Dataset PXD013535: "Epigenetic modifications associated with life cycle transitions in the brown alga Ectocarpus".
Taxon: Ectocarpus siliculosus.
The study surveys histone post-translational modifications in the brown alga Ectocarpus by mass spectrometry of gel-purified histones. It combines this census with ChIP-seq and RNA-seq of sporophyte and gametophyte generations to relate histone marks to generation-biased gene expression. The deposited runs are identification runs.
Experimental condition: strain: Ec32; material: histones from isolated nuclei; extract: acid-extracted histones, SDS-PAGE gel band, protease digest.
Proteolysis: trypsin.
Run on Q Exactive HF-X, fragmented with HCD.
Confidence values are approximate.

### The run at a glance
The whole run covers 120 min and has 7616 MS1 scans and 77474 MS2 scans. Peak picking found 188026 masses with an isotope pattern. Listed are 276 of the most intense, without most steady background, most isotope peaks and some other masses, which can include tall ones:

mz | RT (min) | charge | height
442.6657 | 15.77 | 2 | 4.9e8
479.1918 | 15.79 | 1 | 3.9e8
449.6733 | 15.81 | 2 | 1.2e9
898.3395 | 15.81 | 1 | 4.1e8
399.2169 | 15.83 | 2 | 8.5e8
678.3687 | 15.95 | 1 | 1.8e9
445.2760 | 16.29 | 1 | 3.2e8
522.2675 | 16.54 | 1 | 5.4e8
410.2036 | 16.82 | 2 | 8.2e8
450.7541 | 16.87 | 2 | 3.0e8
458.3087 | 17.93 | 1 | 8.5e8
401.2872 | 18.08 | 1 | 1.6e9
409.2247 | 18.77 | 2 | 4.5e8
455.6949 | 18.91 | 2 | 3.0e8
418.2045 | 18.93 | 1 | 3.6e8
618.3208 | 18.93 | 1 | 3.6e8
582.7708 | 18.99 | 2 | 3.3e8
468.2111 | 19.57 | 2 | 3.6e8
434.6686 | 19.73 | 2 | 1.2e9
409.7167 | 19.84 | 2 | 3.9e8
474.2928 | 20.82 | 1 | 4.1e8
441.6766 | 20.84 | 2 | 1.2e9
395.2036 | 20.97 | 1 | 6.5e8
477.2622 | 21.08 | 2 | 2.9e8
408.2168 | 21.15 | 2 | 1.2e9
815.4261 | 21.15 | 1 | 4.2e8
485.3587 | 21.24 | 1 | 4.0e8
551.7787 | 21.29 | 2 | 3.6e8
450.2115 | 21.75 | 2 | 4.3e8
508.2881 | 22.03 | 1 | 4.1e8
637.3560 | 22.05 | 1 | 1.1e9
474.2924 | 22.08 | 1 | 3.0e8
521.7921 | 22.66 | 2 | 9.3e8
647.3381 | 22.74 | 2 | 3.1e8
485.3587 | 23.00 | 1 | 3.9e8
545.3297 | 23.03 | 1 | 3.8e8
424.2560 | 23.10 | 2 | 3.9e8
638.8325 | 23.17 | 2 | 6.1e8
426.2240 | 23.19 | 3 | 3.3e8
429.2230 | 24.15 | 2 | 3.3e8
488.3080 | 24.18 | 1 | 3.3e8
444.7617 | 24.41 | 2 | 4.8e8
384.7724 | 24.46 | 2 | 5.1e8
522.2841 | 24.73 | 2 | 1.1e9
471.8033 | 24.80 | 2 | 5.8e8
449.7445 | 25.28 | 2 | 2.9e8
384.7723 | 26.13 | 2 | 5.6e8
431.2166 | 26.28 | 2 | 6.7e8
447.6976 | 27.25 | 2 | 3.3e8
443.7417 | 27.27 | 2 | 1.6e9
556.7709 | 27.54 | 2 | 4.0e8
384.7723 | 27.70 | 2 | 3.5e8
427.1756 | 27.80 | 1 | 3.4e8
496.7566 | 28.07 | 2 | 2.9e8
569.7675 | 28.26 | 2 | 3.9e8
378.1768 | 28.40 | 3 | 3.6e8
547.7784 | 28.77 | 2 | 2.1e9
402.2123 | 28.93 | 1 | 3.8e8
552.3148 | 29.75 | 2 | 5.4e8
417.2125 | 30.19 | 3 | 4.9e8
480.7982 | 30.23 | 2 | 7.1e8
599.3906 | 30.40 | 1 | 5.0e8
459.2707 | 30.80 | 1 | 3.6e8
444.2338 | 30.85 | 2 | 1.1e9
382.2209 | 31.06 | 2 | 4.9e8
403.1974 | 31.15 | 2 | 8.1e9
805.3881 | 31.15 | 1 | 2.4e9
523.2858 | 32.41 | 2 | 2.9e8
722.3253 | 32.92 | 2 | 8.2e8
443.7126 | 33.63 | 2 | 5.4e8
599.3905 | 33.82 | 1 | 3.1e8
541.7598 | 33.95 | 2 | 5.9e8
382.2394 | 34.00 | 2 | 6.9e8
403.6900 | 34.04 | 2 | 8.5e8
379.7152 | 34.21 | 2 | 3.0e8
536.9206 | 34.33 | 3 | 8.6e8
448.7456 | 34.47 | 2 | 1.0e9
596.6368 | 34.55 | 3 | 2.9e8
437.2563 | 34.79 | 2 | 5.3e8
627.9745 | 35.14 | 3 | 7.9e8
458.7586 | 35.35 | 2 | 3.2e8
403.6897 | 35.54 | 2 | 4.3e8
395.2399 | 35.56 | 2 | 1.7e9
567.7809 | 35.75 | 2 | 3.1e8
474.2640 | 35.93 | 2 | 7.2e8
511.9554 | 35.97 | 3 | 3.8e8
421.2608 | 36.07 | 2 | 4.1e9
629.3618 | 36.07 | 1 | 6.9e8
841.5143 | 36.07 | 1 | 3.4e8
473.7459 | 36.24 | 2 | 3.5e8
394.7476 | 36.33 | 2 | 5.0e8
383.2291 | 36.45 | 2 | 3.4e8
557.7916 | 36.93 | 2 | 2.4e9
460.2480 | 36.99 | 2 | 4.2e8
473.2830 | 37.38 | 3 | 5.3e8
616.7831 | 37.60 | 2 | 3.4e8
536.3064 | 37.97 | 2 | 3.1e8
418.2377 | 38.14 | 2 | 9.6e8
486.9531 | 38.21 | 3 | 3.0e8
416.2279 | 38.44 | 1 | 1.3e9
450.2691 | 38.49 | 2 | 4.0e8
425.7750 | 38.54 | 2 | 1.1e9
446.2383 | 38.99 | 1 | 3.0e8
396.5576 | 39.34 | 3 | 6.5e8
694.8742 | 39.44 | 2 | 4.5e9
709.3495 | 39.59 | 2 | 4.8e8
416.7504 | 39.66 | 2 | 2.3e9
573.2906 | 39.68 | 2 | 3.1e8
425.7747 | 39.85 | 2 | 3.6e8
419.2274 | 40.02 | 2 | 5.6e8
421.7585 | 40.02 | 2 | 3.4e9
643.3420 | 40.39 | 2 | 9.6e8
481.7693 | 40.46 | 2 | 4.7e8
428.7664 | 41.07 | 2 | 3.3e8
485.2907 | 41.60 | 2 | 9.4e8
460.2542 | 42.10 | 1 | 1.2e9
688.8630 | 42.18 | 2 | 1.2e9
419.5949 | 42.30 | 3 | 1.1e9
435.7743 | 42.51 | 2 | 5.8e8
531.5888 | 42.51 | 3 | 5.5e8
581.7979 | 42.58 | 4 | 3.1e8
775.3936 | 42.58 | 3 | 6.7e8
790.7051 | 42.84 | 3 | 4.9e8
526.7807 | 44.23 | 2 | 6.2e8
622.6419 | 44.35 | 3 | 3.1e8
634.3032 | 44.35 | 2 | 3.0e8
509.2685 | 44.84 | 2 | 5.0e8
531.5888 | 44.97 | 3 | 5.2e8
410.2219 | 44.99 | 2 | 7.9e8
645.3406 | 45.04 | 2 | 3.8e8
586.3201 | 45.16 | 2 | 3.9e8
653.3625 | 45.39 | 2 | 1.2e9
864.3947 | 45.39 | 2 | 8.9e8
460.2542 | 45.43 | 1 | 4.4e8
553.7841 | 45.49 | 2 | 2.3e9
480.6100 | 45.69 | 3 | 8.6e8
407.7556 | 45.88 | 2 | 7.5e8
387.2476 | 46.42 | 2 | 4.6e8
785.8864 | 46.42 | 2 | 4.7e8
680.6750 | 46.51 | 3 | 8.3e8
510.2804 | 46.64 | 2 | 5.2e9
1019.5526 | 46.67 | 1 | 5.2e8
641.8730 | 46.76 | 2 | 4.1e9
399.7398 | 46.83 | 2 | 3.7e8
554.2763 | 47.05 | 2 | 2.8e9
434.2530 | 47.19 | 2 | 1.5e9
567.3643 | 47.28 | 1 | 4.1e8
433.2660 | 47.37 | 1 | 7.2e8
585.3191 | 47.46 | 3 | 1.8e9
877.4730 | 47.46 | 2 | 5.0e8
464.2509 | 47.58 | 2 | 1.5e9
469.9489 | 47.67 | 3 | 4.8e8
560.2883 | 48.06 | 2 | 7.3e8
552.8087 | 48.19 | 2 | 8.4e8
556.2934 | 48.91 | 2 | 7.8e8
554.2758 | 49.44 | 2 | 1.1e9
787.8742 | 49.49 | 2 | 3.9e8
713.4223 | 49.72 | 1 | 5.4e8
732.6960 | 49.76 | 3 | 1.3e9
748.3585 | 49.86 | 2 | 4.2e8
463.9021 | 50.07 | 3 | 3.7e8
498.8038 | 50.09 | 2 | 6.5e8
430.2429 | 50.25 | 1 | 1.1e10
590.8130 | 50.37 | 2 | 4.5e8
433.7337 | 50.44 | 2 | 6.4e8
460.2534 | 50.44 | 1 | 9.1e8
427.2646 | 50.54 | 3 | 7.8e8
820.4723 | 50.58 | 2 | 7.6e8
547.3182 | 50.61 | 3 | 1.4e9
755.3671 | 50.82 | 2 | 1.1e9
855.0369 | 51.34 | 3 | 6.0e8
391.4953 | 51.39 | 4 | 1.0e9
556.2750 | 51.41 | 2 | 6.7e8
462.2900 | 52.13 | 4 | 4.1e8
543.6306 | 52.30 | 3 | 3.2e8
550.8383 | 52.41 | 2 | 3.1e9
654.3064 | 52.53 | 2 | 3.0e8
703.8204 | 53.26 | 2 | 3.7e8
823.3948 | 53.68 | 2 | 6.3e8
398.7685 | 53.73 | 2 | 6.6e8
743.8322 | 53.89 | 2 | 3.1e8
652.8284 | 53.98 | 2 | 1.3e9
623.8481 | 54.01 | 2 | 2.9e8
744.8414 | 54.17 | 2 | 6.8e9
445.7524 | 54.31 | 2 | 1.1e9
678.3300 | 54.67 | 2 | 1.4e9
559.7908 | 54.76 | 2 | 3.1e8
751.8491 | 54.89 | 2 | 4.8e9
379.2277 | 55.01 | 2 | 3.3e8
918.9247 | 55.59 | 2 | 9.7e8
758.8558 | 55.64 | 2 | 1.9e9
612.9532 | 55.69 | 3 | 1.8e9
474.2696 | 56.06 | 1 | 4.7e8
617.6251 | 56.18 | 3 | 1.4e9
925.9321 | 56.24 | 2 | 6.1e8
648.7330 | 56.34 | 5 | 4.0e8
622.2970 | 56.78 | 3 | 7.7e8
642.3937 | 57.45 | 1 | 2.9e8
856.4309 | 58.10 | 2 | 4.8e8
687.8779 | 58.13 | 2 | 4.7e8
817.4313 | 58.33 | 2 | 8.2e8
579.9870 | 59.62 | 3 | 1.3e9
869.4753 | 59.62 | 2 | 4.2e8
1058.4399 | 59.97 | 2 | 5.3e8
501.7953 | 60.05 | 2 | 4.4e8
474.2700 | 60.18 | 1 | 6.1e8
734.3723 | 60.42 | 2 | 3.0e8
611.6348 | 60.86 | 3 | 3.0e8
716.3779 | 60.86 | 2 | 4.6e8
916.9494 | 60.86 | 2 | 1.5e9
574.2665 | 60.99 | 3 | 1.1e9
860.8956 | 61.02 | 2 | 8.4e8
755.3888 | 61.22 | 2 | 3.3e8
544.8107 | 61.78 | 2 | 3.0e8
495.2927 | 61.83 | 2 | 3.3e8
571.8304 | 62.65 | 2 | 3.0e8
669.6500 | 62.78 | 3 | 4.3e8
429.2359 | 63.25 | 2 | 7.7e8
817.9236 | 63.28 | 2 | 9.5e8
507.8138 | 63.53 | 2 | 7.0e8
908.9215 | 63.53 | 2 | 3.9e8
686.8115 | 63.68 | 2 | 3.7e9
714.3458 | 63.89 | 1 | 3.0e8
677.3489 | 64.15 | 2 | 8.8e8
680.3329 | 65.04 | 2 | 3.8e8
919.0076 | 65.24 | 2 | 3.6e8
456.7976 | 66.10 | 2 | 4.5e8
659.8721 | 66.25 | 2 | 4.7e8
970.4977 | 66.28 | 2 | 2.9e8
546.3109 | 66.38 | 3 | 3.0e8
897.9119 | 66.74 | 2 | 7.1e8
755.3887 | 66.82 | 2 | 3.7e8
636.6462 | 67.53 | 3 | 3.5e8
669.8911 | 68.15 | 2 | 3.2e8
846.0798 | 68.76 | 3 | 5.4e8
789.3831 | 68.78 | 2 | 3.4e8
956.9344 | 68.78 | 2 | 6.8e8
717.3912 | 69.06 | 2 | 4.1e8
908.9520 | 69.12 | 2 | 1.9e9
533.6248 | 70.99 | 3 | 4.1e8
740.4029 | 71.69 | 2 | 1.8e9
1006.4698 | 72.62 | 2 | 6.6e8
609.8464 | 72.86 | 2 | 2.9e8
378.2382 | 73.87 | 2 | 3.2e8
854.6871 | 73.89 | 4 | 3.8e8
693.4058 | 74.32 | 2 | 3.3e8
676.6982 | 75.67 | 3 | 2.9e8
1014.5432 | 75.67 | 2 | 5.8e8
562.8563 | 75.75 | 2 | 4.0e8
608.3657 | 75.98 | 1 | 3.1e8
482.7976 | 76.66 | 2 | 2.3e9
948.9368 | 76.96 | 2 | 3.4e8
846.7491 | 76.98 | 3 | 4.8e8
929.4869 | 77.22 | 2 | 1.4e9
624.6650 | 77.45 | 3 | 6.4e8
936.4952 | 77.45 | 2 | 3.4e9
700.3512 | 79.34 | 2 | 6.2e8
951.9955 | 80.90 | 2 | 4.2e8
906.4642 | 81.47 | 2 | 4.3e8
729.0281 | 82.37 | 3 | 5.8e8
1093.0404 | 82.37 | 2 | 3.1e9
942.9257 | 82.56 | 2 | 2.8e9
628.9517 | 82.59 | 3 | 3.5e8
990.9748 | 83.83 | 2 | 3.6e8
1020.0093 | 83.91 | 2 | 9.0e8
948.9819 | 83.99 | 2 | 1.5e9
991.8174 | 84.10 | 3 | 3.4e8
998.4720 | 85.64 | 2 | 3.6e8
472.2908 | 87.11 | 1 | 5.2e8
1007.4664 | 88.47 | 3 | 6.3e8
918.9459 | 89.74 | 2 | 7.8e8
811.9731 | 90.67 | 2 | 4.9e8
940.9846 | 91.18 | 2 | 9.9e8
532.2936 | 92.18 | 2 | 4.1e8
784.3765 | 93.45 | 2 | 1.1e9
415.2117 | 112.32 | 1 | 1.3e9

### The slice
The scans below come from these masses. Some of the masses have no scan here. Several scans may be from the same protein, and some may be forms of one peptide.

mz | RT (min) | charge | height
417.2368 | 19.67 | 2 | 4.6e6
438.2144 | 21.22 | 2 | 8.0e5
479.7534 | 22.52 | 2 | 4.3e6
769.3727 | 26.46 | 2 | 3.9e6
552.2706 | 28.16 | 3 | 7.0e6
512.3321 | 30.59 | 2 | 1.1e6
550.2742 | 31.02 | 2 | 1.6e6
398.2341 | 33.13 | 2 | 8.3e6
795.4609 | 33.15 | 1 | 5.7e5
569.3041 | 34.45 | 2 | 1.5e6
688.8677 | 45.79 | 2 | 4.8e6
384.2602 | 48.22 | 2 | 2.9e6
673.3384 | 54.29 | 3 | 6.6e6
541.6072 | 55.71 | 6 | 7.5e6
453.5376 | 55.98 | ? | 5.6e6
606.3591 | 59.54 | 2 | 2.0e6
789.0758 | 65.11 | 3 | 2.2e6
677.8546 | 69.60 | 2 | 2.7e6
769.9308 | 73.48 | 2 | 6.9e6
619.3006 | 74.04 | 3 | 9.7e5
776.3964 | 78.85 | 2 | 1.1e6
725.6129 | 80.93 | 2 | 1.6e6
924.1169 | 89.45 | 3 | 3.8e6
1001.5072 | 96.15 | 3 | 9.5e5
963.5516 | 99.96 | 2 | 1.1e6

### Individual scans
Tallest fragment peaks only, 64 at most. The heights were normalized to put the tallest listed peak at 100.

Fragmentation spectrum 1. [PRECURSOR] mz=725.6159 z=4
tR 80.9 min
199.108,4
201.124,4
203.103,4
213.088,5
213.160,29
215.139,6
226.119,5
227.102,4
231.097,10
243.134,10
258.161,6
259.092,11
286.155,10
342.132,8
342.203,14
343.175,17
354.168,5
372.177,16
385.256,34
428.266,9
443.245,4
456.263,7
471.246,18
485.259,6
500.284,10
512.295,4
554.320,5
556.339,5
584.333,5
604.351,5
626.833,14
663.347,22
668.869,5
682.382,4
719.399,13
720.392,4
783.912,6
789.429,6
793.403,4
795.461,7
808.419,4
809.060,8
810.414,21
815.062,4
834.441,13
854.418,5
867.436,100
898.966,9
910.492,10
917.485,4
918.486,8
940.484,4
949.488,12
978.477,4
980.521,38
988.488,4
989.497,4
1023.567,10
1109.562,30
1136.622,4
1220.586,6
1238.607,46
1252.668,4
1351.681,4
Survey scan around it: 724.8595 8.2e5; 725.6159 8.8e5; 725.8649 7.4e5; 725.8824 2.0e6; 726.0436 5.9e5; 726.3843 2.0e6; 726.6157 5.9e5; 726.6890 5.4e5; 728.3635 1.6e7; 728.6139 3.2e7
Peak assignments: y5 = 554.320; y6 = 682.382; y7 = 795.461; y8 = 910.492; y9 = 1023.567; y9++ = 512.295; y11++ = 604.351; y12++ = 668.869; y13++ = 719.399; y14++ = 783.912; y15++ = 834.441; y16++ = 898.966; y17++ = 949.488; y22+++ = 815.062; b2 = 286.155; b3 = 343.175; b4 = 456.263; b8 = 854.418; y17-H2O++ = 940.484; a2 = 258.161; a4 = 428.266; internal-PED = 342.132; internal-LID = 342.203
Leading candidate: VWGIPEDGFTETETEALIDLQGHGRK picked at isotope +1
Estimated confidence: 99%
Alternative assignments: none in contention

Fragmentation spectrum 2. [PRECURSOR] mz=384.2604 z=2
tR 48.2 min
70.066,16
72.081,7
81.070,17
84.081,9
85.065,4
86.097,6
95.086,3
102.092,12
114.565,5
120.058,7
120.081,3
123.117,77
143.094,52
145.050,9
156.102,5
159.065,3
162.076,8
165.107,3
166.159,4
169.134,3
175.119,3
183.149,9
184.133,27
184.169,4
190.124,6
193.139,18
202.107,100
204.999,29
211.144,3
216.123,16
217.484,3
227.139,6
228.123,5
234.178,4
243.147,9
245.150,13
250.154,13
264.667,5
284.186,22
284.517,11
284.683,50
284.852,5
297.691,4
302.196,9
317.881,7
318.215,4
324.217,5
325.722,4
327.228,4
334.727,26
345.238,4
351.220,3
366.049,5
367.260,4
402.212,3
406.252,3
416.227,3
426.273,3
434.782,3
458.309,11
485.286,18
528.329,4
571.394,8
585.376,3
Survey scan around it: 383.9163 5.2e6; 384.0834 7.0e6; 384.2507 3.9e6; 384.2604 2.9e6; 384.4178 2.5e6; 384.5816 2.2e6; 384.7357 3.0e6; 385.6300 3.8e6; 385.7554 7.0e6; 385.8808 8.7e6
Peak assignments: y1 = 175.119; y4 = 458.309; y5 = 571.394; y6++ = 334.727; a2 = 169.134; imm(P) = 70.066; imm(V) = 72.081; imm(L/I) = 86.097
Leading candidate: VPLALVR
Estimated confidence: 90%
Alternative assignments: none in contention

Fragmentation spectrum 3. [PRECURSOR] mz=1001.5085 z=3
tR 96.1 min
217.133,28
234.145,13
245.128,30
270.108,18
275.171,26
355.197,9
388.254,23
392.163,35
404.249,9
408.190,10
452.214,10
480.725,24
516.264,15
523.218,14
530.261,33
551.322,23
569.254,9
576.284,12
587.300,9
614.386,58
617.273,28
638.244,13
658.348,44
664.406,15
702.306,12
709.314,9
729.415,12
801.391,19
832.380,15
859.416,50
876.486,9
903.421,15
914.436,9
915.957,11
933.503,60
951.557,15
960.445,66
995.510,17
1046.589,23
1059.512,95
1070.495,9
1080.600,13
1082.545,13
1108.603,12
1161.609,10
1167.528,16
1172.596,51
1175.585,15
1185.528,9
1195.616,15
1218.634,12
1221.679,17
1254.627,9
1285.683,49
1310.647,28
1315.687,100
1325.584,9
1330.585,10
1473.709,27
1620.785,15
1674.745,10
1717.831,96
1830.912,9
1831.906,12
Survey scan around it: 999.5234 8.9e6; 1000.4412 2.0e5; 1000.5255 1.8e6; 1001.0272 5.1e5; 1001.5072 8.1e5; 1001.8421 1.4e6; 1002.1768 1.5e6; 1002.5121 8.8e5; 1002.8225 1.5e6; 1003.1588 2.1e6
Peak assignments: y3 = 275.171; y4 = 388.254; y5 = 551.322; y6 = 664.406; y9 = 951.557; y10 = 1080.600; y11 = 1195.616; y12 = 1310.647; y13 = 1473.709; y14 = 1620.785; y15 = 1717.831; y15++ = 859.416; y16 = 1830.912; y16++ = 915.957; b7 = 832.380; b8 = 903.421; b8++ = 452.214; b9 = 960.445; b9++ = 480.725; b10 = 1059.512; b10++ = 530.261; b11 = 1172.596; b12 = 1285.683; b11-CH4SO = 1108.603; b12-CH4SO = 1221.679; p-H2O+++ = 995.510; internal-PF-CO = 217.133; internal-PF = 245.128; internal-PFY = 408.190; internal-PFYD = 523.218; internal-PFYDD = 638.244; y16 13C = 1831.906
Leading candidate: KM[Oxidation]EIDQAAGVILPFYDDESSLLYLAGK
Estimated confidence: 99%
Alternative assignments: none in contention

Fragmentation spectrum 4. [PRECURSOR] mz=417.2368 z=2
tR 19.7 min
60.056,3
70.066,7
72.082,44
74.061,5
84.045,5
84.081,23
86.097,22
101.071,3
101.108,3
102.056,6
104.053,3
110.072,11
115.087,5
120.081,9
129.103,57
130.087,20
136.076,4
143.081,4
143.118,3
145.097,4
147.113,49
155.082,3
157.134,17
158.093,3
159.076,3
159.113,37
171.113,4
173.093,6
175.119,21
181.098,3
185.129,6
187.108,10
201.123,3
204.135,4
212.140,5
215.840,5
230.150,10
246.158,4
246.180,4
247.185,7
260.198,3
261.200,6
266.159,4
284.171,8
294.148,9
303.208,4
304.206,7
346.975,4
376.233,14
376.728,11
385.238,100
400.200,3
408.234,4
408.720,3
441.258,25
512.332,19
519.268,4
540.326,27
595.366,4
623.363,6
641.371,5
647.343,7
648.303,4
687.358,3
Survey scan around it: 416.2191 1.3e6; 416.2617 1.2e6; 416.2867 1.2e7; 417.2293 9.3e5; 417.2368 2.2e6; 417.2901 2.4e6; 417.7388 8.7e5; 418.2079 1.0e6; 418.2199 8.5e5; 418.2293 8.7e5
Peak assignments: y1 = 147.113; y2 = 294.148; b4 = 441.258; b5 = 540.326; b6 = 687.358; y1-H2O = 129.103; y1-NH3 = 130.087; y2-CH4SO = 230.150; b6-CH4SO = 623.363; a5 = 512.332; p-CH4SO++ = 385.238; p-H2O++ = 408.234; p-NH3++ = 408.720; imm(V) = 72.082; imm(K-NH3) = 84.081; imm(L/I) = 86.097; imm(K) = 101.108; imm(M) = 104.053
Leading candidate: RGLNVM[Oxidation]K
Estimated confidence: 30%
Alternative assignments: none in contention

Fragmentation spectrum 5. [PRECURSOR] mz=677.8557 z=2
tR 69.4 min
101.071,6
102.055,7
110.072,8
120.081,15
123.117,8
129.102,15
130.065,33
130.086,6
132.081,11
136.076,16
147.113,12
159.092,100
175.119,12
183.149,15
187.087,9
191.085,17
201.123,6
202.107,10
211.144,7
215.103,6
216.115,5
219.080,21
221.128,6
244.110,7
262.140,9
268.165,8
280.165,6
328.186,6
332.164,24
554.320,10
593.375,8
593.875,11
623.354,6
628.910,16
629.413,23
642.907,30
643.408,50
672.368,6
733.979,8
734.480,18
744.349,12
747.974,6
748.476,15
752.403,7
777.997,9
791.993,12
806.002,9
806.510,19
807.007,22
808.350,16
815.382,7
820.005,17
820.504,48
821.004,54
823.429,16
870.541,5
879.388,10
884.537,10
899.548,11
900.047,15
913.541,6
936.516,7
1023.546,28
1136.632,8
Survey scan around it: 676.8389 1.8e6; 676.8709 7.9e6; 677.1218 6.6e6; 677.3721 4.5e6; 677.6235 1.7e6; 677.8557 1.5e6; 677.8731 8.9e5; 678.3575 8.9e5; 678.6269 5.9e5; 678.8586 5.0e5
Peak assignments: y1 = 175.119; y5 = 623.354; y7 = 823.429; y8 = 936.516; y9 = 1023.546; y10 = 1136.632; b2 = 219.080; b3 = 332.164; b3-CH4SO = 268.165; a2 = 191.085; imm(E) = 102.055; imm(F) = 120.081
Leading candidate: M[Oxidation]AISLAESTLFR
Estimated confidence: 99%
Alternative assignments: none in contention

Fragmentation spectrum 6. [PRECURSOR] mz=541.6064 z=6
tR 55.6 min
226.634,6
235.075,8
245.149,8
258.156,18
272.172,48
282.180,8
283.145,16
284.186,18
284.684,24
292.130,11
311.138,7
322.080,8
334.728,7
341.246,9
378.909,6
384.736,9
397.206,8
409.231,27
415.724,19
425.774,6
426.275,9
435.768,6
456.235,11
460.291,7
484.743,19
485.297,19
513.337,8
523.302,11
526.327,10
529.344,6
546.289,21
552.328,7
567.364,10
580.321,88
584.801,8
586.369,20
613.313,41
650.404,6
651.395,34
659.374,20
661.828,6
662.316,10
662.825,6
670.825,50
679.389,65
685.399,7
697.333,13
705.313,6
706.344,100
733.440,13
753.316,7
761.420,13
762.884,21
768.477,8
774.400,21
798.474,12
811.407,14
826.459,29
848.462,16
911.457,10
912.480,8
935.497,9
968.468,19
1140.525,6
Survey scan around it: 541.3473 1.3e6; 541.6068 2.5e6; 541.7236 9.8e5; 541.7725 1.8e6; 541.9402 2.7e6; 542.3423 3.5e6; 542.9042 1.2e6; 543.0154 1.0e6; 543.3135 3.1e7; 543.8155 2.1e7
Peak assignments: nothing assigned
Leading candidate: none found
Seems to contain ions of: RTPPAGVFYQGWSATPIANGSLGHDIHHPR/6 at m/z 540.78, with b2 = 258.156; y2 = 272.172; y3 = 409.231; b5 = 523.302; y4 = 546.289; b6 = 580.321; y5 = 659.374; b7 = 679.389; y6 = 774.400; b8 = 826.459; y7 = 911.457

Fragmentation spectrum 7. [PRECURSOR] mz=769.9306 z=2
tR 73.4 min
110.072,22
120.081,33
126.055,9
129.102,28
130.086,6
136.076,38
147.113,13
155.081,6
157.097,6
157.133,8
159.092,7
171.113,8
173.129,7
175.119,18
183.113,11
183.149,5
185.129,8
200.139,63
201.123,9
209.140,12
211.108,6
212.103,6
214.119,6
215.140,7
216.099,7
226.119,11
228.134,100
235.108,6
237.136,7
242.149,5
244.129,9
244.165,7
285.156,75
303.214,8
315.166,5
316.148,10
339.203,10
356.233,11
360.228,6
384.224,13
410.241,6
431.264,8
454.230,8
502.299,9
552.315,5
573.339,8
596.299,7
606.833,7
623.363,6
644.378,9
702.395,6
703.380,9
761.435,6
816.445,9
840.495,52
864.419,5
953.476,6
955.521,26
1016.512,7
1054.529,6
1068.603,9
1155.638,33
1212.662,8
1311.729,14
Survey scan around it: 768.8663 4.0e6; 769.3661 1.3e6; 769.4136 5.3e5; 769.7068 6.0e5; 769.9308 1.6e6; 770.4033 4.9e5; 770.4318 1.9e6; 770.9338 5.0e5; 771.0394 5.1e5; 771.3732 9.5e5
Peak assignments: y1 = 147.113; y4 = 360.228; y5 = 431.264; y6 = 502.299; y7 = 573.339; y8 = 644.378; y10 = 840.495; y11 = 955.521; y12 = 1068.603; y13 = 1155.638; y15 = 1311.729; b2 = 228.134; b3 = 285.156; b4 = 384.224; y1-H2O = 129.102; y1-NH3 = 130.086; y2-NH3 = 201.123; b2-NH3 = 211.108; b5-NH3 = 454.230; a2 = 200.139; a4 = 356.233; internal-GV = 157.097; internal-LG = 171.113; internal-AAA = 214.119; internal-GVS-H2O = 226.119; internal-VAA = 242.149; internal-GVS = 244.129; internal-SLD = 316.148; internal-PVAA = 339.203; internal-PVAAA = 410.241
Leading candidate: NLGVSLDPVAAAAAAAK
Estimated confidence: 99%
Alternative assignments: none in contention

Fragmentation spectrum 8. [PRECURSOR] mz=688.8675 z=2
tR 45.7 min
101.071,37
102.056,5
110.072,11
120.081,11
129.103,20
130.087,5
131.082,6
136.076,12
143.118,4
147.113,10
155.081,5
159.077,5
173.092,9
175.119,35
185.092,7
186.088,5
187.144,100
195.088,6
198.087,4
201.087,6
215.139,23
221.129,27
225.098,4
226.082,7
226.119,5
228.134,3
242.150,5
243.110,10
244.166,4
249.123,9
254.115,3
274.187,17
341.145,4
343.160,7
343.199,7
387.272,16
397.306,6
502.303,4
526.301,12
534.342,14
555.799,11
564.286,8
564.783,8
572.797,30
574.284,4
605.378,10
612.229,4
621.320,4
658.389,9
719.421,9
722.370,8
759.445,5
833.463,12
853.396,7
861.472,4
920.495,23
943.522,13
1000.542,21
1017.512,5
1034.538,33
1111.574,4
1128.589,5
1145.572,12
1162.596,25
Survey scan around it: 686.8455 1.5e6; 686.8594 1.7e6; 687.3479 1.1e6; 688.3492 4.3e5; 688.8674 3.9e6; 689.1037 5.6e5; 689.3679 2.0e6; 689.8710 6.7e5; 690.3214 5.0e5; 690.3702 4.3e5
Peak assignments: y1 = 175.119; y2 = 274.187; y3 = 387.272; y4 = 534.342; y5 = 605.378; y6 = 719.421; y7 = 833.463; y8 = 920.495; y9 = 1034.538; y10 = 1162.596; b2 = 215.139; b3 = 343.199; y9-NH3 = 1017.512; y10-NH3 = 1145.572; y10-H2O++ = 572.797; a2 = 187.144; internal-NA = 186.088; internal-IQ = 242.150; internal-QN = 243.110; imm(Q) = 101.071; imm(F) = 120.081
Leading candidate: TIQNSNNAFIVR
Estimated confidence: 99%
Alternative assignments: none in contention

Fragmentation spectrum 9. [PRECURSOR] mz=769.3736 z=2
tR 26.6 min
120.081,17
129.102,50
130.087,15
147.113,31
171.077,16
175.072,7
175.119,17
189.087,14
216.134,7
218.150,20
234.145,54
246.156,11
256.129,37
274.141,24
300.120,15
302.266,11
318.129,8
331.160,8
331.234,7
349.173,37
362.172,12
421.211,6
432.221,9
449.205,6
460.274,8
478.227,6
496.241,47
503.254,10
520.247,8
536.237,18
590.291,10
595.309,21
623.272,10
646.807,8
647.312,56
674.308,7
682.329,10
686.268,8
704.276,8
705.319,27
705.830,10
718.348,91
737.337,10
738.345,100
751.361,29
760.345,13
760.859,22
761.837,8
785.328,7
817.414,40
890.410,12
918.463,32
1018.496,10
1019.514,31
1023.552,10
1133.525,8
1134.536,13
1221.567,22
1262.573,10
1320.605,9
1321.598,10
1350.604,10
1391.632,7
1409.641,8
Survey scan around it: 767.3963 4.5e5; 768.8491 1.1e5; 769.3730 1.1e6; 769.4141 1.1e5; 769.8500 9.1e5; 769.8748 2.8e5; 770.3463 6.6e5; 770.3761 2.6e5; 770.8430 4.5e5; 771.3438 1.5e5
Peak assignments: y1 = 147.113; y2 = 218.150; y3 = 331.234; y4 = 460.274; y8 = 890.410; y9 = 1018.496; y10 = 1133.525; y11 = 1262.573; y12 = 1409.641; y12++ = 705.319; b4 = 520.247; b11 = 1320.605; b12 = 1391.632; y1-H2O = 129.102; y1-NH3 = 130.087; y11-NH3++ = 623.272; b6-NH3 = 760.345; p-NH3++ = 760.859; imm(F) = 120.081; b11 13C = 1321.598
Leading candidate: KFEDKEDADELAK
Estimated confidence: 99%
Alternative assignments: none in contention

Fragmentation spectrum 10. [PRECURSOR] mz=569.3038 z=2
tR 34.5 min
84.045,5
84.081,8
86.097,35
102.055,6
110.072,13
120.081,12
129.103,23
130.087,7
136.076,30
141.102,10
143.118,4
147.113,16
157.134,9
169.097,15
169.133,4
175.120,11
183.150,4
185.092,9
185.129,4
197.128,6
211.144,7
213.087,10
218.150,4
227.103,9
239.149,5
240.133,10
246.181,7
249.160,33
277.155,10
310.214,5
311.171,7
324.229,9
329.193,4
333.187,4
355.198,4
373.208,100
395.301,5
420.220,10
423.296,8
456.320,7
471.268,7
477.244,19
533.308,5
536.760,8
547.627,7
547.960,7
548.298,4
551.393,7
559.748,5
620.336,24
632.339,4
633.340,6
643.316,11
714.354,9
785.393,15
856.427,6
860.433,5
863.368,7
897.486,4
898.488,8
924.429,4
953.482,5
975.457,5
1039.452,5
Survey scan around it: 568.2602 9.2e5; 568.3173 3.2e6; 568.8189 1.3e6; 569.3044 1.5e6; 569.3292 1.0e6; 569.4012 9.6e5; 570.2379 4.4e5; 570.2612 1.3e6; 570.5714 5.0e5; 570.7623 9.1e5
Peak assignments: y1 = 175.120; y3 = 329.193; y5 = 471.268; y7 = 643.316; y8 = 714.354; y9 = 785.393; y10 = 856.427; y11 = 953.482; y11++ = 477.244; b2 = 185.129; a2 = 157.134; imm(L/I) = 86.097
Leading candidate: ALPAAAGDAAPGR
Estimated confidence: 99%
Alternative assignments: none in contention

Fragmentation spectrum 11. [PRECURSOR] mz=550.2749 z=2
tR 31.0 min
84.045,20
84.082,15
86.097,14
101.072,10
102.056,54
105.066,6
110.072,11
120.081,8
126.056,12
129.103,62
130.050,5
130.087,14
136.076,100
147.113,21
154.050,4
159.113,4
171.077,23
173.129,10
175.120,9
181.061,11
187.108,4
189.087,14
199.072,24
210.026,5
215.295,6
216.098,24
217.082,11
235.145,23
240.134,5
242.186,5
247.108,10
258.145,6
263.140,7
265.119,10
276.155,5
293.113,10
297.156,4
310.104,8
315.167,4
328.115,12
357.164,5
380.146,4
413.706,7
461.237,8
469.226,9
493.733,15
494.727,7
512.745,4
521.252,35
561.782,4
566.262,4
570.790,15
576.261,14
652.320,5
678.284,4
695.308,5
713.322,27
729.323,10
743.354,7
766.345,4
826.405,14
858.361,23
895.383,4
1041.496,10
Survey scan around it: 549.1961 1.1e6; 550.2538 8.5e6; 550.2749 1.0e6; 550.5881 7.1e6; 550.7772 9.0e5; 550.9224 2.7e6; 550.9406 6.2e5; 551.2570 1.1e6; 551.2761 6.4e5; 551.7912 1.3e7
Peak assignments: y1 = 175.120; y4 = 566.262; y5 = 729.323; y6 = 858.361; y7++ = 493.733; b2 = 242.186; imm(E-H2O) = 84.045; imm(K-NH3) = 84.082; imm(L/I) = 86.097; imm(E) = 102.056; imm(F) = 120.081; imm(Y) = 136.076
Leading candidate: IKEYFEDR
Estimated confidence: 98%
Alternative assignments: none in contention

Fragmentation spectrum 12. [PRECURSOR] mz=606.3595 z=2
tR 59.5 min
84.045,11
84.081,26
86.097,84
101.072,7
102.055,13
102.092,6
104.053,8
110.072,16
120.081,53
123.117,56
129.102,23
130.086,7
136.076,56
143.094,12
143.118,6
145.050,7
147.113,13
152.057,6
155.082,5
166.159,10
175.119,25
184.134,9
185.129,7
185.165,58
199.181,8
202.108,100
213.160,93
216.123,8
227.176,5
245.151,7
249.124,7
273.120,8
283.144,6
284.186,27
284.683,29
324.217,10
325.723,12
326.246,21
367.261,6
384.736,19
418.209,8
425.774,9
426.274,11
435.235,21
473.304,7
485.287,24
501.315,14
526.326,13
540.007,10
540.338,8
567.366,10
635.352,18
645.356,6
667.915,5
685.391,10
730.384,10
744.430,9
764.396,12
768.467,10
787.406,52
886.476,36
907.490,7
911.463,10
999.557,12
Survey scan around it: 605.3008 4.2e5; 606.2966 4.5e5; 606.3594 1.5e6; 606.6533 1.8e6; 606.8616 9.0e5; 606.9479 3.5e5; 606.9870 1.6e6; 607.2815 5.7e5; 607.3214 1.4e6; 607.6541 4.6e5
Peak assignments: y1 = 175.119; y5 = 501.315; y8 = 730.384; y9 = 787.406; y10 = 886.476; y11 = 999.557; b2 = 213.160; b3 = 326.246; a2 = 185.165; imm(L/I) = 86.097
Leading candidate: VLIVGGGDGGVLR
Estimated confidence: 99%
Alternative assignments: none in contention

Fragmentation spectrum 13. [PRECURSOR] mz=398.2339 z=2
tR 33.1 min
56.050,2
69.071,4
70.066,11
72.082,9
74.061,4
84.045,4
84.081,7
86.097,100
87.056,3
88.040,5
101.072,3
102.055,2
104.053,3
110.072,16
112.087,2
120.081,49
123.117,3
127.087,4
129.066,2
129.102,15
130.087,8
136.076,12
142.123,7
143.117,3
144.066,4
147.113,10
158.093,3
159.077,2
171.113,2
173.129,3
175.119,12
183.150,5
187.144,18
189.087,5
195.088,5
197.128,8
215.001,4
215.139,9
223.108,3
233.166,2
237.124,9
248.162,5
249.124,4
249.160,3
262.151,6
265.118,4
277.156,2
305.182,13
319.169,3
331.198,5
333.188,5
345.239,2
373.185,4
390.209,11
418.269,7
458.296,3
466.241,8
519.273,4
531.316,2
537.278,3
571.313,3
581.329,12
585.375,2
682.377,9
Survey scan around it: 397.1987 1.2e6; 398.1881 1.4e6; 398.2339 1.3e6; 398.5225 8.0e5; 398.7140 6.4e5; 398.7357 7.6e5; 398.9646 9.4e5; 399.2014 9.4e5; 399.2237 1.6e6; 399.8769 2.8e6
Peak assignments: y1 = 147.113; y2 = 248.162; y3 = 305.182; y4 = 418.269; y5 = 581.329; y6 = 682.377; b2 = 215.139; y1-H2O = 129.102; y1-NH3 = 130.087; b2-H2O = 197.128; a2 = 187.144; internal-LG-CO = 143.117; internal-GT = 159.077; internal-LG = 171.113; internal-TY-CO = 237.124; internal-YL-CO = 249.160; internal-TY = 265.118; internal-YL = 277.156; imm(T) = 74.061; imm(K-NH3) = 84.081; imm(L/I) = 86.097; imm(Y) = 136.076
Leading candidate: ITYLGTK
Estimated confidence: 99%
Alternative assignments: none in contention

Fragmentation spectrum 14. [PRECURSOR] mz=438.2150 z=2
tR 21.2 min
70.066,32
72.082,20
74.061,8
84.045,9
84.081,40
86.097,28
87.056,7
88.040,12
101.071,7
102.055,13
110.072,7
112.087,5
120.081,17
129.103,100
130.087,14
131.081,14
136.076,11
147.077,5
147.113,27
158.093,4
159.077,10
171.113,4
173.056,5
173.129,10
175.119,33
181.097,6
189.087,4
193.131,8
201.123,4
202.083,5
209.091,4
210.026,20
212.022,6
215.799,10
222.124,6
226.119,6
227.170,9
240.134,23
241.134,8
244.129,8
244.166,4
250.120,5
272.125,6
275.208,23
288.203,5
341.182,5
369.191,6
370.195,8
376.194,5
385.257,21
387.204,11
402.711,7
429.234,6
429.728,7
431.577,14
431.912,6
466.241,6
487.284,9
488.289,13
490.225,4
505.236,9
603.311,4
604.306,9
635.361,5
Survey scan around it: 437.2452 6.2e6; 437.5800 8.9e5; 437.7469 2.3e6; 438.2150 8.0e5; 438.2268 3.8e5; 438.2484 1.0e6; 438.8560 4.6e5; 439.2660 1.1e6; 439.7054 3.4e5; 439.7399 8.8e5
Peak assignments: y1 = 175.119; y4 = 376.194; y5 = 505.236; y6 = 604.306; b2 = 173.056; b3 = 272.125; y1-NH3 = 158.093; a1 = 88.040; a3 = 244.129; imm(V) = 72.082; imm(E-H2O) = 84.045; imm(E) = 102.055; imm(R-NH3) = 112.087
Leading candidate: DGVVEGGSR
Estimated confidence: 80%
Alternative assignments: none in contention

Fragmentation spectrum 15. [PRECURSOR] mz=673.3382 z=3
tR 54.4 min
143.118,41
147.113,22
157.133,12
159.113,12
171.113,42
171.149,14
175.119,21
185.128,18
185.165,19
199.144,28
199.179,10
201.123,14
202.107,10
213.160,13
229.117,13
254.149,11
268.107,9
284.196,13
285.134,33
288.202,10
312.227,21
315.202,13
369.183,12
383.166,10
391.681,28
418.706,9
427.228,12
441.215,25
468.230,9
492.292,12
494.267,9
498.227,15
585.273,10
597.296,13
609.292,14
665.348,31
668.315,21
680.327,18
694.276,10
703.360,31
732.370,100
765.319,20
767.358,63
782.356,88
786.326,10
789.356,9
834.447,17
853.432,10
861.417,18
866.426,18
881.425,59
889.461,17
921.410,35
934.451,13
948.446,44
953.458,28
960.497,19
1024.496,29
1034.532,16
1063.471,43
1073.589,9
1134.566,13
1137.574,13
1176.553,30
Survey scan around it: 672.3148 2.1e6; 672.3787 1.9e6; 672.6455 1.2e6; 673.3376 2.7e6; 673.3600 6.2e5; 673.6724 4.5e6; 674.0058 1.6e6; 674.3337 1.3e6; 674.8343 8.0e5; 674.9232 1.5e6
Peak assignments: y1 = 147.113; y4 = 494.267; y5 = 609.292; y6 = 680.327; y7 = 767.358; y8 = 866.426; y9 = 953.458; y10 = 1024.496; y11 = 1137.574; b2 = 285.134; b6 = 668.315; b7 = 782.356; b7++ = 391.681; b8 = 881.425; b8++ = 441.215; y7-CH4SO = 703.360; y9-CH4SO = 889.461; y9-H2O++ = 468.230; y10-CH4SO = 960.497; y11-CH4SO = 1073.589; b7-NH3++ = 383.166; b11-H2O = 1134.566; a8 = 853.432; internal-PTANN = 498.227; internal-PTANNV = 597.296
Leading candidate: FHPTANNVLASVSADM[Oxidation]TVK
Estimated confidence: 99%
Alternative assignments: none in contention
Another precursor seems to contribute: AVLDSEPSMEIR/2 at m/z 673.83, with b2 = 171.113; y1 = 175.119; b3 = 284.196; y2 = 288.202; y6 = 732.370; y7 = 861.417; y8 = 948.446; y9 = 1063.471; y10 = 1176.553

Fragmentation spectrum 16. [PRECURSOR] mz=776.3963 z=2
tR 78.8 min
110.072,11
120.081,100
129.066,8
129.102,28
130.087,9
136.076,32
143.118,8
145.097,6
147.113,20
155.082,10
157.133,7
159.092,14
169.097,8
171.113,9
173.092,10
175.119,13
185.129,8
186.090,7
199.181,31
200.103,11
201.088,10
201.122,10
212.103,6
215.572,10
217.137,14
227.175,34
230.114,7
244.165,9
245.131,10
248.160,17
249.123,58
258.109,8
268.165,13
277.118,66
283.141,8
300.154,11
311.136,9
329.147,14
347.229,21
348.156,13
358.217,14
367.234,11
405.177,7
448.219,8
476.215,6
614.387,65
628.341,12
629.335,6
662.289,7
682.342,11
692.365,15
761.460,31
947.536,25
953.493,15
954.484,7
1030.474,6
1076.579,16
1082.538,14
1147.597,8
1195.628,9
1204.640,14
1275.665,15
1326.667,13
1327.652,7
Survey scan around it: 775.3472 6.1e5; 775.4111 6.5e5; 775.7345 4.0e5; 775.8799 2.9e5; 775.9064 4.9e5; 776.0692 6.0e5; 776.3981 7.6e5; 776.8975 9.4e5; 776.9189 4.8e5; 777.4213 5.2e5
Peak assignments: y1 = 147.113; y2 = 248.160; y3 = 347.229; y6 = 614.387; y7 = 761.460; y8 = 947.536; y9 = 1076.579; y11 = 1204.640; y12 = 1275.665; b2 = 277.118; b3 = 348.156; b4 = 405.177; b5 = 476.215; y1-H2O = 129.102; y1-NH3 = 130.087; y12-H2O++ = 629.335; a2 = 249.123; a5 = 448.219; internal-AG = 129.066; internal-AV-CO = 143.118; internal-PA = 169.097; internal-AV = 171.113; internal-EA-CO = 173.092; internal-AGA = 200.103; internal-EA = 201.088; internal-VT = 201.122; internal-FP = 245.131; internal-EAG = 258.109; internal-PAV = 268.165; internal-EAGA = 329.147; internal-PAVV = 367.234; imm(F) = 120.081; imm(W) = 159.092
Leading candidate: FEAGAEWFPAVVTK
Estimated confidence: 99%
Alternative assignments: none in contention

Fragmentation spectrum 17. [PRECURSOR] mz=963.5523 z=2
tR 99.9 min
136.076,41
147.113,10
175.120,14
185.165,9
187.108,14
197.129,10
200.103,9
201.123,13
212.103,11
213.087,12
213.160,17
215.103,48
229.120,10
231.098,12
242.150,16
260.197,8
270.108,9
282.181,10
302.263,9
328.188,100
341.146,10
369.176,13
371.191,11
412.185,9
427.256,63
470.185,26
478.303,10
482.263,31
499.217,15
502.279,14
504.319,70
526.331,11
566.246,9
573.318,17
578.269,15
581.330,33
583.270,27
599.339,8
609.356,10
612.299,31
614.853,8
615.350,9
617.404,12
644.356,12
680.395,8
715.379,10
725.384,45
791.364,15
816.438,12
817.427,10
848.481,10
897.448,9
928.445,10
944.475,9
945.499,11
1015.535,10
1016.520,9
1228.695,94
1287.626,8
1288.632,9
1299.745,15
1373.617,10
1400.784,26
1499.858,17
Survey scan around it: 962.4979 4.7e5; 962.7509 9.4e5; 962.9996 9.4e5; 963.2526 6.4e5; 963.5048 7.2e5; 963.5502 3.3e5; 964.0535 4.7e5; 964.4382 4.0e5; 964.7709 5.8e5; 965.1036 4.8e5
Peak assignments: y1 = 147.113; y2 = 260.197; y4 = 504.319; y5 = 617.404; y12 = 1228.695; y12++ = 614.853; y13 = 1299.745; y14 = 1400.784; y15 = 1499.858; b2 = 215.103; b3 = 328.188; b4 = 427.256; b5 = 526.331; b6-H2O = 609.356; b7-H2O = 680.395; a2 = 187.108; internal-VL-CO = 185.165; internal-VT = 201.123; internal-VL = 213.160; internal-GAEI = 371.191; internal-PGSGAE = 499.217; y12++ 13C = 615.350
Leading candidate: DVLVVTAPGSGAEIIPFLK
Estimated confidence: 99%
Alternative assignments: none in contention

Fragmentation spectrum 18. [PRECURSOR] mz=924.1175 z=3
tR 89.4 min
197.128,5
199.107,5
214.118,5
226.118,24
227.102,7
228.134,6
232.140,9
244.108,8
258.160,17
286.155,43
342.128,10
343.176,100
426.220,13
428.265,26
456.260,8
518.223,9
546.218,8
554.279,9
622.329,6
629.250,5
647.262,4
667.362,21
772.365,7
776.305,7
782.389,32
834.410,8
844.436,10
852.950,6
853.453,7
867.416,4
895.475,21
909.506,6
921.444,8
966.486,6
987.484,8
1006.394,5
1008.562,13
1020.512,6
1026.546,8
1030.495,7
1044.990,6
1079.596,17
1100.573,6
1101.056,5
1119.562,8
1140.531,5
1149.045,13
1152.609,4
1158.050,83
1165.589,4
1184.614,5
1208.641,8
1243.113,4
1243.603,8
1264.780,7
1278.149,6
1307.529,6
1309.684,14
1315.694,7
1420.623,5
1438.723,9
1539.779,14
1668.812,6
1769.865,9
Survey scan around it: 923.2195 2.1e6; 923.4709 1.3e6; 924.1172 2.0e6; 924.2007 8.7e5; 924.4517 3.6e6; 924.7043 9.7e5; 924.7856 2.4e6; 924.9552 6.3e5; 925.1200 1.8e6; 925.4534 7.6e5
Peak assignments: y2 = 232.140; y4 = 426.220; y5 = 554.279; y6 = 667.362; y7 = 782.389; y8 = 895.475; y9 = 1008.562; y10 = 1079.596; y11 = 1208.641; y12 = 1309.684; y13 = 1438.723; y14 = 1539.779; y15 = 1668.812; y16 = 1769.865; y18++ = 987.484; y19++ = 1044.990; y21++ = 1158.050; b2 = 286.155; b3 = 343.176; b4 = 456.260; y21-H2O++ = 1149.045; a2 = 258.160; a4 = 428.265; internal-PE-CO = 199.107; internal-PE = 227.102; internal-WG = 244.108; internal-PED = 342.128; internal-PEDGF = 546.218; internal-PEDGFT = 647.262
Leading candidate: VWGIPEDGFTETETEALIDLQGHGR
Estimated confidence: 99%
Alternative assignments: none in contention

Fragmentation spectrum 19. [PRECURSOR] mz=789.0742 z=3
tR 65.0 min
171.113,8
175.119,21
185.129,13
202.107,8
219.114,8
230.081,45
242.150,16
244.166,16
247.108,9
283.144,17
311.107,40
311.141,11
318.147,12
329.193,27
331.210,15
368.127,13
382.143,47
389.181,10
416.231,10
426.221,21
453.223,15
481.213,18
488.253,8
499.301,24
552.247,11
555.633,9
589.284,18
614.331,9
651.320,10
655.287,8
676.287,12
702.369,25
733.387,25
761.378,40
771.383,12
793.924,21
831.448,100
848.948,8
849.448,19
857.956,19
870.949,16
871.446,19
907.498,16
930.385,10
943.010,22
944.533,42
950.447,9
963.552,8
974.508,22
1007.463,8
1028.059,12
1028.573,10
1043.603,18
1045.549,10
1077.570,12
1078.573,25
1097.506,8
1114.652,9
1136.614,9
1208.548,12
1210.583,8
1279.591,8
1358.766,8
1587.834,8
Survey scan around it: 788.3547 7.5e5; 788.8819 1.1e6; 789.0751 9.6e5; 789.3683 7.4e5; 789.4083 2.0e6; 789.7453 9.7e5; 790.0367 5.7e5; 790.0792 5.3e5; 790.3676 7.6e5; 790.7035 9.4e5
Peak assignments: y1 = 175.119; y3 = 329.193; y7 = 831.448; y7++ = 416.231; y8 = 944.533; y9 = 1043.603; y10 = 1114.652; y12 = 1358.766; y16++ = 793.924; y17++ = 857.956; y18++ = 907.498; y19++ = 943.010; y21++ = 1028.059; b2 = 311.107; b3 = 382.143; b4 = 481.213; b5 = 552.247; b6 = 651.320; b10 = 950.447; b11 = 1007.463; y17-NH3++ = 849.448; b2-CH4SO = 247.108; b3-CH4SO = 318.147; b5-CH4SO = 488.253; internal-AV = 171.113; internal-FA = 219.114; internal-AVA = 242.150
Leading candidate: YM[Oxidation]AVAVQGGGGPFAVLPYNKPGR
Estimated confidence: 99%
Alternative assignments: none in contention

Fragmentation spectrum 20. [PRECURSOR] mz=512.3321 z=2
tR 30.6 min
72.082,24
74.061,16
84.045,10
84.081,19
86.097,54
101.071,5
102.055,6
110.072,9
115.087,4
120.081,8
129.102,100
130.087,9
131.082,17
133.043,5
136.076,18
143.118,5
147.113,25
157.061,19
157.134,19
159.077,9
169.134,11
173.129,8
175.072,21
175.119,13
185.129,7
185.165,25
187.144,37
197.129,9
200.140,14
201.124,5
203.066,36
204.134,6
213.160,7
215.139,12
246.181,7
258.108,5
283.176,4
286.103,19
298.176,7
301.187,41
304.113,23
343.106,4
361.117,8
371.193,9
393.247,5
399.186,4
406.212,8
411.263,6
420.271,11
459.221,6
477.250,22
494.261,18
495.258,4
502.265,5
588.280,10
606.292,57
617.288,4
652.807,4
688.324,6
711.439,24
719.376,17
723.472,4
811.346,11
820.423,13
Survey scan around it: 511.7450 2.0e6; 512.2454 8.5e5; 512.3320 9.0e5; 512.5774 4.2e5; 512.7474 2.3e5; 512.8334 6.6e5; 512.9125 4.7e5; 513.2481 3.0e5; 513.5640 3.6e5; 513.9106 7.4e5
Peak assignments: y1 = 147.113; y2 = 204.134; y3 = 301.187; y7 = 711.439; y8++ = 420.271; b2 = 185.129; b7 = 723.472; y1-H2O = 129.102; y1-NH3 = 130.087; y3-H2O = 283.176; y8-H2O++ = 411.263; b4-NH3 = 393.247; a2 = 157.134; internal-PVT = 298.176; imm(V) = 72.082; imm(T) = 74.061; imm(K-NH3) = 84.081; imm(L/I) = 86.097
Leading candidate: LAKPVTIPGK
Estimated confidence: 99%
Alternative assignments: none in contention
Another precursor seems to contribute: SDTIEAC[Carbamidomethyl]VK/2 at m/z 511.75, with b2 = 203.066; y2 = 246.181; b3 = 304.113; y3 = 406.212; y4 = 477.250; y5 = 606.292; y6 = 719.376; y7 = 820.423

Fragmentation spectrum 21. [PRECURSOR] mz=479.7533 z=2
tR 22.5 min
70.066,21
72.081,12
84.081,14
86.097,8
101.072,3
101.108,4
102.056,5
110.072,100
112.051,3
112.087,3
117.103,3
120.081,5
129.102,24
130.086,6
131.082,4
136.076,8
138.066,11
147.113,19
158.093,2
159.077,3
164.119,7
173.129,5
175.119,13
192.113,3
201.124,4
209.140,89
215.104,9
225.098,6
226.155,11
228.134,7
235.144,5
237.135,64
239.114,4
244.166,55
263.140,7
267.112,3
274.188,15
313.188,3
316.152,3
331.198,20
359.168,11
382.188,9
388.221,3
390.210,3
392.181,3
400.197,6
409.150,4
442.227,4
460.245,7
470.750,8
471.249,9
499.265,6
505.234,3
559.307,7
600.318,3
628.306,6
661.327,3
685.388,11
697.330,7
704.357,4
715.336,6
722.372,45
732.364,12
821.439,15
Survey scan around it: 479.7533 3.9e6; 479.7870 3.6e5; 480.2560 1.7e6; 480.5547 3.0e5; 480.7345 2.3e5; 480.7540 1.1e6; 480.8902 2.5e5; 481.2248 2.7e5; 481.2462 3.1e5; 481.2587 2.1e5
Peak assignments: y1 = 147.113; y2 = 244.166; y3 = 331.198; y4 = 460.245; y5 = 559.307; y6 = 722.372; y7 = 821.439; b2 = 237.135; b3 = 400.197; b4 = 499.265; b5 = 628.306; b6 = 715.336; y1-H2O = 129.102; y1-NH3 = 130.086; y2-H2O = 226.155; y3-H2O = 313.188; y4-H2O = 442.227; y6-H2O = 704.357; b3-H2O = 382.188; b6-H2O = 697.330; a2 = 209.140; a5 = 600.318; p-H2O++ = 470.750; internal-VY-CO = 235.144; internal-VY = 263.140; internal-VES = 316.152; internal-YVE = 392.181; imm(P) = 70.066; imm(V) = 72.081; imm(K-NH3) = 84.081; imm(K) = 101.108; imm(E) = 102.056; imm(H) = 110.072; imm(Y) = 136.076; p-H2O++ 13C = 471.249
Leading candidate: HVYVESPK
Estimated confidence: 99%
Alternative assignments: none in contention

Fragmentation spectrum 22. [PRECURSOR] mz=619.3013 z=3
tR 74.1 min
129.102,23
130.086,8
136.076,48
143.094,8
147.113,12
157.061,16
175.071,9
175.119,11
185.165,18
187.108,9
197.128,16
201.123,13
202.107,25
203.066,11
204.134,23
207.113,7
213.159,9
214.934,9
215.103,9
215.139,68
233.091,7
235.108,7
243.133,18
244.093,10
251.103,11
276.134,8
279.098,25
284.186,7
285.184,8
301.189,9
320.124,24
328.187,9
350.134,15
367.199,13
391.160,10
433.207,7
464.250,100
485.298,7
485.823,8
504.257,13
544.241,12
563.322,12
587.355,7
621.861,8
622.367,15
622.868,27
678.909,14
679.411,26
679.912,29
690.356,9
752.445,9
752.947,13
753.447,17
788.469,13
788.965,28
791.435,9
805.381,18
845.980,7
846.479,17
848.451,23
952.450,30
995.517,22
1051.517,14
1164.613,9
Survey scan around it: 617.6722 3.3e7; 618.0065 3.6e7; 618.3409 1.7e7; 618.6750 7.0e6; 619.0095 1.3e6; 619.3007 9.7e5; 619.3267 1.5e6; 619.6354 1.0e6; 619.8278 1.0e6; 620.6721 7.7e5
Peak assignments: y1 = 147.113; y2 = 204.134; y3 = 367.199; y4 = 504.257; y6 = 690.356; y8 = 952.450; y10 = 1164.613; b2 = 203.066; b3 = 350.134; b7 = 805.381; b9 = 1051.517; y1-H2O = 129.102; y1-NH3 = 130.086; y2-NH3 = 187.108; a2 = 175.071; internal-DVL = 328.187; internal-DFQ = 391.160; imm(Y) = 136.076
Leading candidate: SDFQDVLVFDSVHYGK
Estimated confidence: 99%
Alternative assignments: none in contention

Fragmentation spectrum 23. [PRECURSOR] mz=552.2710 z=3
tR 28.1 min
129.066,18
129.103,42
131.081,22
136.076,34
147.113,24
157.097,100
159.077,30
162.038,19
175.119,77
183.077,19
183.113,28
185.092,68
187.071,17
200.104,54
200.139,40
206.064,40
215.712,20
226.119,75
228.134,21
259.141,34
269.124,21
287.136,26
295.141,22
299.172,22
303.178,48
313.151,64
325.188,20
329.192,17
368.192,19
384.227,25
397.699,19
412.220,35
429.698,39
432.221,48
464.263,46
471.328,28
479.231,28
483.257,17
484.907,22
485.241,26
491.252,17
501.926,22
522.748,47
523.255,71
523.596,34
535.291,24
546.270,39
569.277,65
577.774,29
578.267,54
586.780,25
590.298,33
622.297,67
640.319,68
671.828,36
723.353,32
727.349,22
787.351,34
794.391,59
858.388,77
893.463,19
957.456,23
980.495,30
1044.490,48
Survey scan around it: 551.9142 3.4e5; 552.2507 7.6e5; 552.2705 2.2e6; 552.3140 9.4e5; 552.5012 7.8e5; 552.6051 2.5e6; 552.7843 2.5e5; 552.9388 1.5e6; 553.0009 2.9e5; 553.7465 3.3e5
Peak assignments: y1 = 175.119; y3 = 303.178; y4 = 432.221; y5 = 569.277; y6 = 640.319; y7 = 787.351; y8 = 858.388; y8++ = 429.698; y9 = 957.456; y9++ = 479.231; y10 = 1044.490; y10++ = 522.748; y11++ = 586.780; y12++ = 622.297; y13++ = 671.828; b2 = 185.092; b3 = 313.151; b4 = 412.220; b5 = 483.257; y7-CH4SO = 723.353; y8-CH4SO = 794.391; y8-CH4SO++ = 397.699; y9-CH4SO = 893.463; y10-CH4SO = 980.495; y11-H2O++ = 577.774; y11-NH3++ = 578.267; y12-CH4SO++ = 590.298; y14-NH3++ = 727.349; b3-H2O = 295.141; a2 = 157.097; a4 = 384.227; p-H2O+++ = 546.270; internal-GA = 129.066; internal-EG-CO = 159.077; internal-EG = 187.071; internal-AQ = 200.104; internal-QV-CO = 200.139; internal-PQ = 226.119; internal-QV = 228.134; internal-AQS-H2O = 269.124; internal-AQS = 287.136; internal-QVA = 299.172; internal-PQV = 325.188
Leading candidate: SPQVAQSVAM[Oxidation]AHEGAR
Estimated confidence: 99%
Alternative assignments: none in contention

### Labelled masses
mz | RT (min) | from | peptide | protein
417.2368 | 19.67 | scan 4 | RGLNVM[Oxidation]K (only a guess) | Coronin (D8LU94), if the peptide is right
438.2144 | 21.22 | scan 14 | DGVVEGGSR (uncertain) | -
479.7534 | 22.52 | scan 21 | HVYVESPK | Coronin (D8LU94)
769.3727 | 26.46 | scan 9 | KFEDKEDADELAK | ADP,ATP carrier protein (D7G5Q6)
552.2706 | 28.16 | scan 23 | SPQVAQSVAM[Oxidation]AHEGAR | Coronin (D8LU94)
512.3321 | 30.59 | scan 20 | LAKPVTIPGK | Uncharacterized protein (D7G8A3)
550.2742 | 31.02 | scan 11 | IKEYFEDR | Uncharacterized protein (D7G8A3)
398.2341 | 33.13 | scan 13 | ITYLGTK | Coronin (D8LU94)
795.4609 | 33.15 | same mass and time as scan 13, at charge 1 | ITYLGTK | Coronin (D8LU94)
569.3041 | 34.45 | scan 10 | ALPAAAGDAAPGR | Tudor domain-containing protein (D8LG94)
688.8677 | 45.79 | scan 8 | TIQNSNNAFIVR | Uncharacterized protein (D7G8A3)
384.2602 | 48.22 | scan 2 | VPLALVR | Tudor domain-containing protein (D8LG94)
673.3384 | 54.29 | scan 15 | FHPTANNVLASVSADM[Oxidation]TVK | Coronin (D8LU94)
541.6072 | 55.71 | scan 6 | unknown | -
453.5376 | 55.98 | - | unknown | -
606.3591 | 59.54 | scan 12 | VLIVGGGDGGVLR | Spermidine/spermine synthase (D7FKW3)
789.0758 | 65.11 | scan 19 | YM[Oxidation]AVAVQGGGGPFAVLPYNKPGR | Coronin (D8LU94)
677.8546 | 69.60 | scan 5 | M[Oxidation]AISLAESTLFR | Uncharacterized protein (D7G8A3)
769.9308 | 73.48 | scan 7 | NLGVSLDPVAAAAAAAK | Coronin (D8LU94)
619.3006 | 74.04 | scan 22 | SDFQDVLVFDSVHYGK | Spermidine/spermine synthase (D7FKW3)
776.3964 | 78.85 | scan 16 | FEAGAEWFPAVVTK | Tudor domain-containing protein (D8LG94)
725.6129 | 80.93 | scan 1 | VWGIPEDGFTETETEALIDLQGHGRK picked at isotope +1 | Coronin (D8LU94)
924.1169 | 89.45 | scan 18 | VWGIPEDGFTETETEALIDLQGHGR | Coronin (D8LU94)
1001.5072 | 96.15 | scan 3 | KM[Oxidation]EIDQAAGVILPFYDDESSLLYLAGK | Coronin (D8LU94)
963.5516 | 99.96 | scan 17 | DVLVVTAPGSGAEIIPFLK | ADP,ATP carrier protein (D7G5Q6)

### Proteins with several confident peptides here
- Scans 1, 3, 7, 13, 15, 18, 19, 21 and 23: 9 peptides of Coronin (Esi_0099_0034, D8LU94). These scans cover residues 12-19, 45-67, 106-131, 137-155, 203-218, 222-228, 258-284 and 393-409 of its 449 residues. Scan 4 may belong here too.
- Scans 2, 10 and 16: 3 peptides of Tudor domain-containing protein (Esi_0158_0054, D8LG94). These scans cover residues 61-73, 173-186 and 206-212 of its 301 residues.
- Scans 5, 8, 11 and 20: 4 peptides of Uncharacterized protein (Esi_0088_0019, D7G8A3). These scans cover residues 5-12, 58-69, 100-111 and 113-122 of its 216 residues.
- Scans 9 and 17: 2 peptides of ADP,ATP carrier protein (Esi_0067_0033, D7G5Q6). These scans cover residues 172-190 and 617-629 of its 643 residues.
- Scans 12 and 22: 2 peptides of Spermidine/spermine synthase (Esi_0149_0059, D7FKW3). These scans cover residues 33-48 and 84-96 of its 293 residues.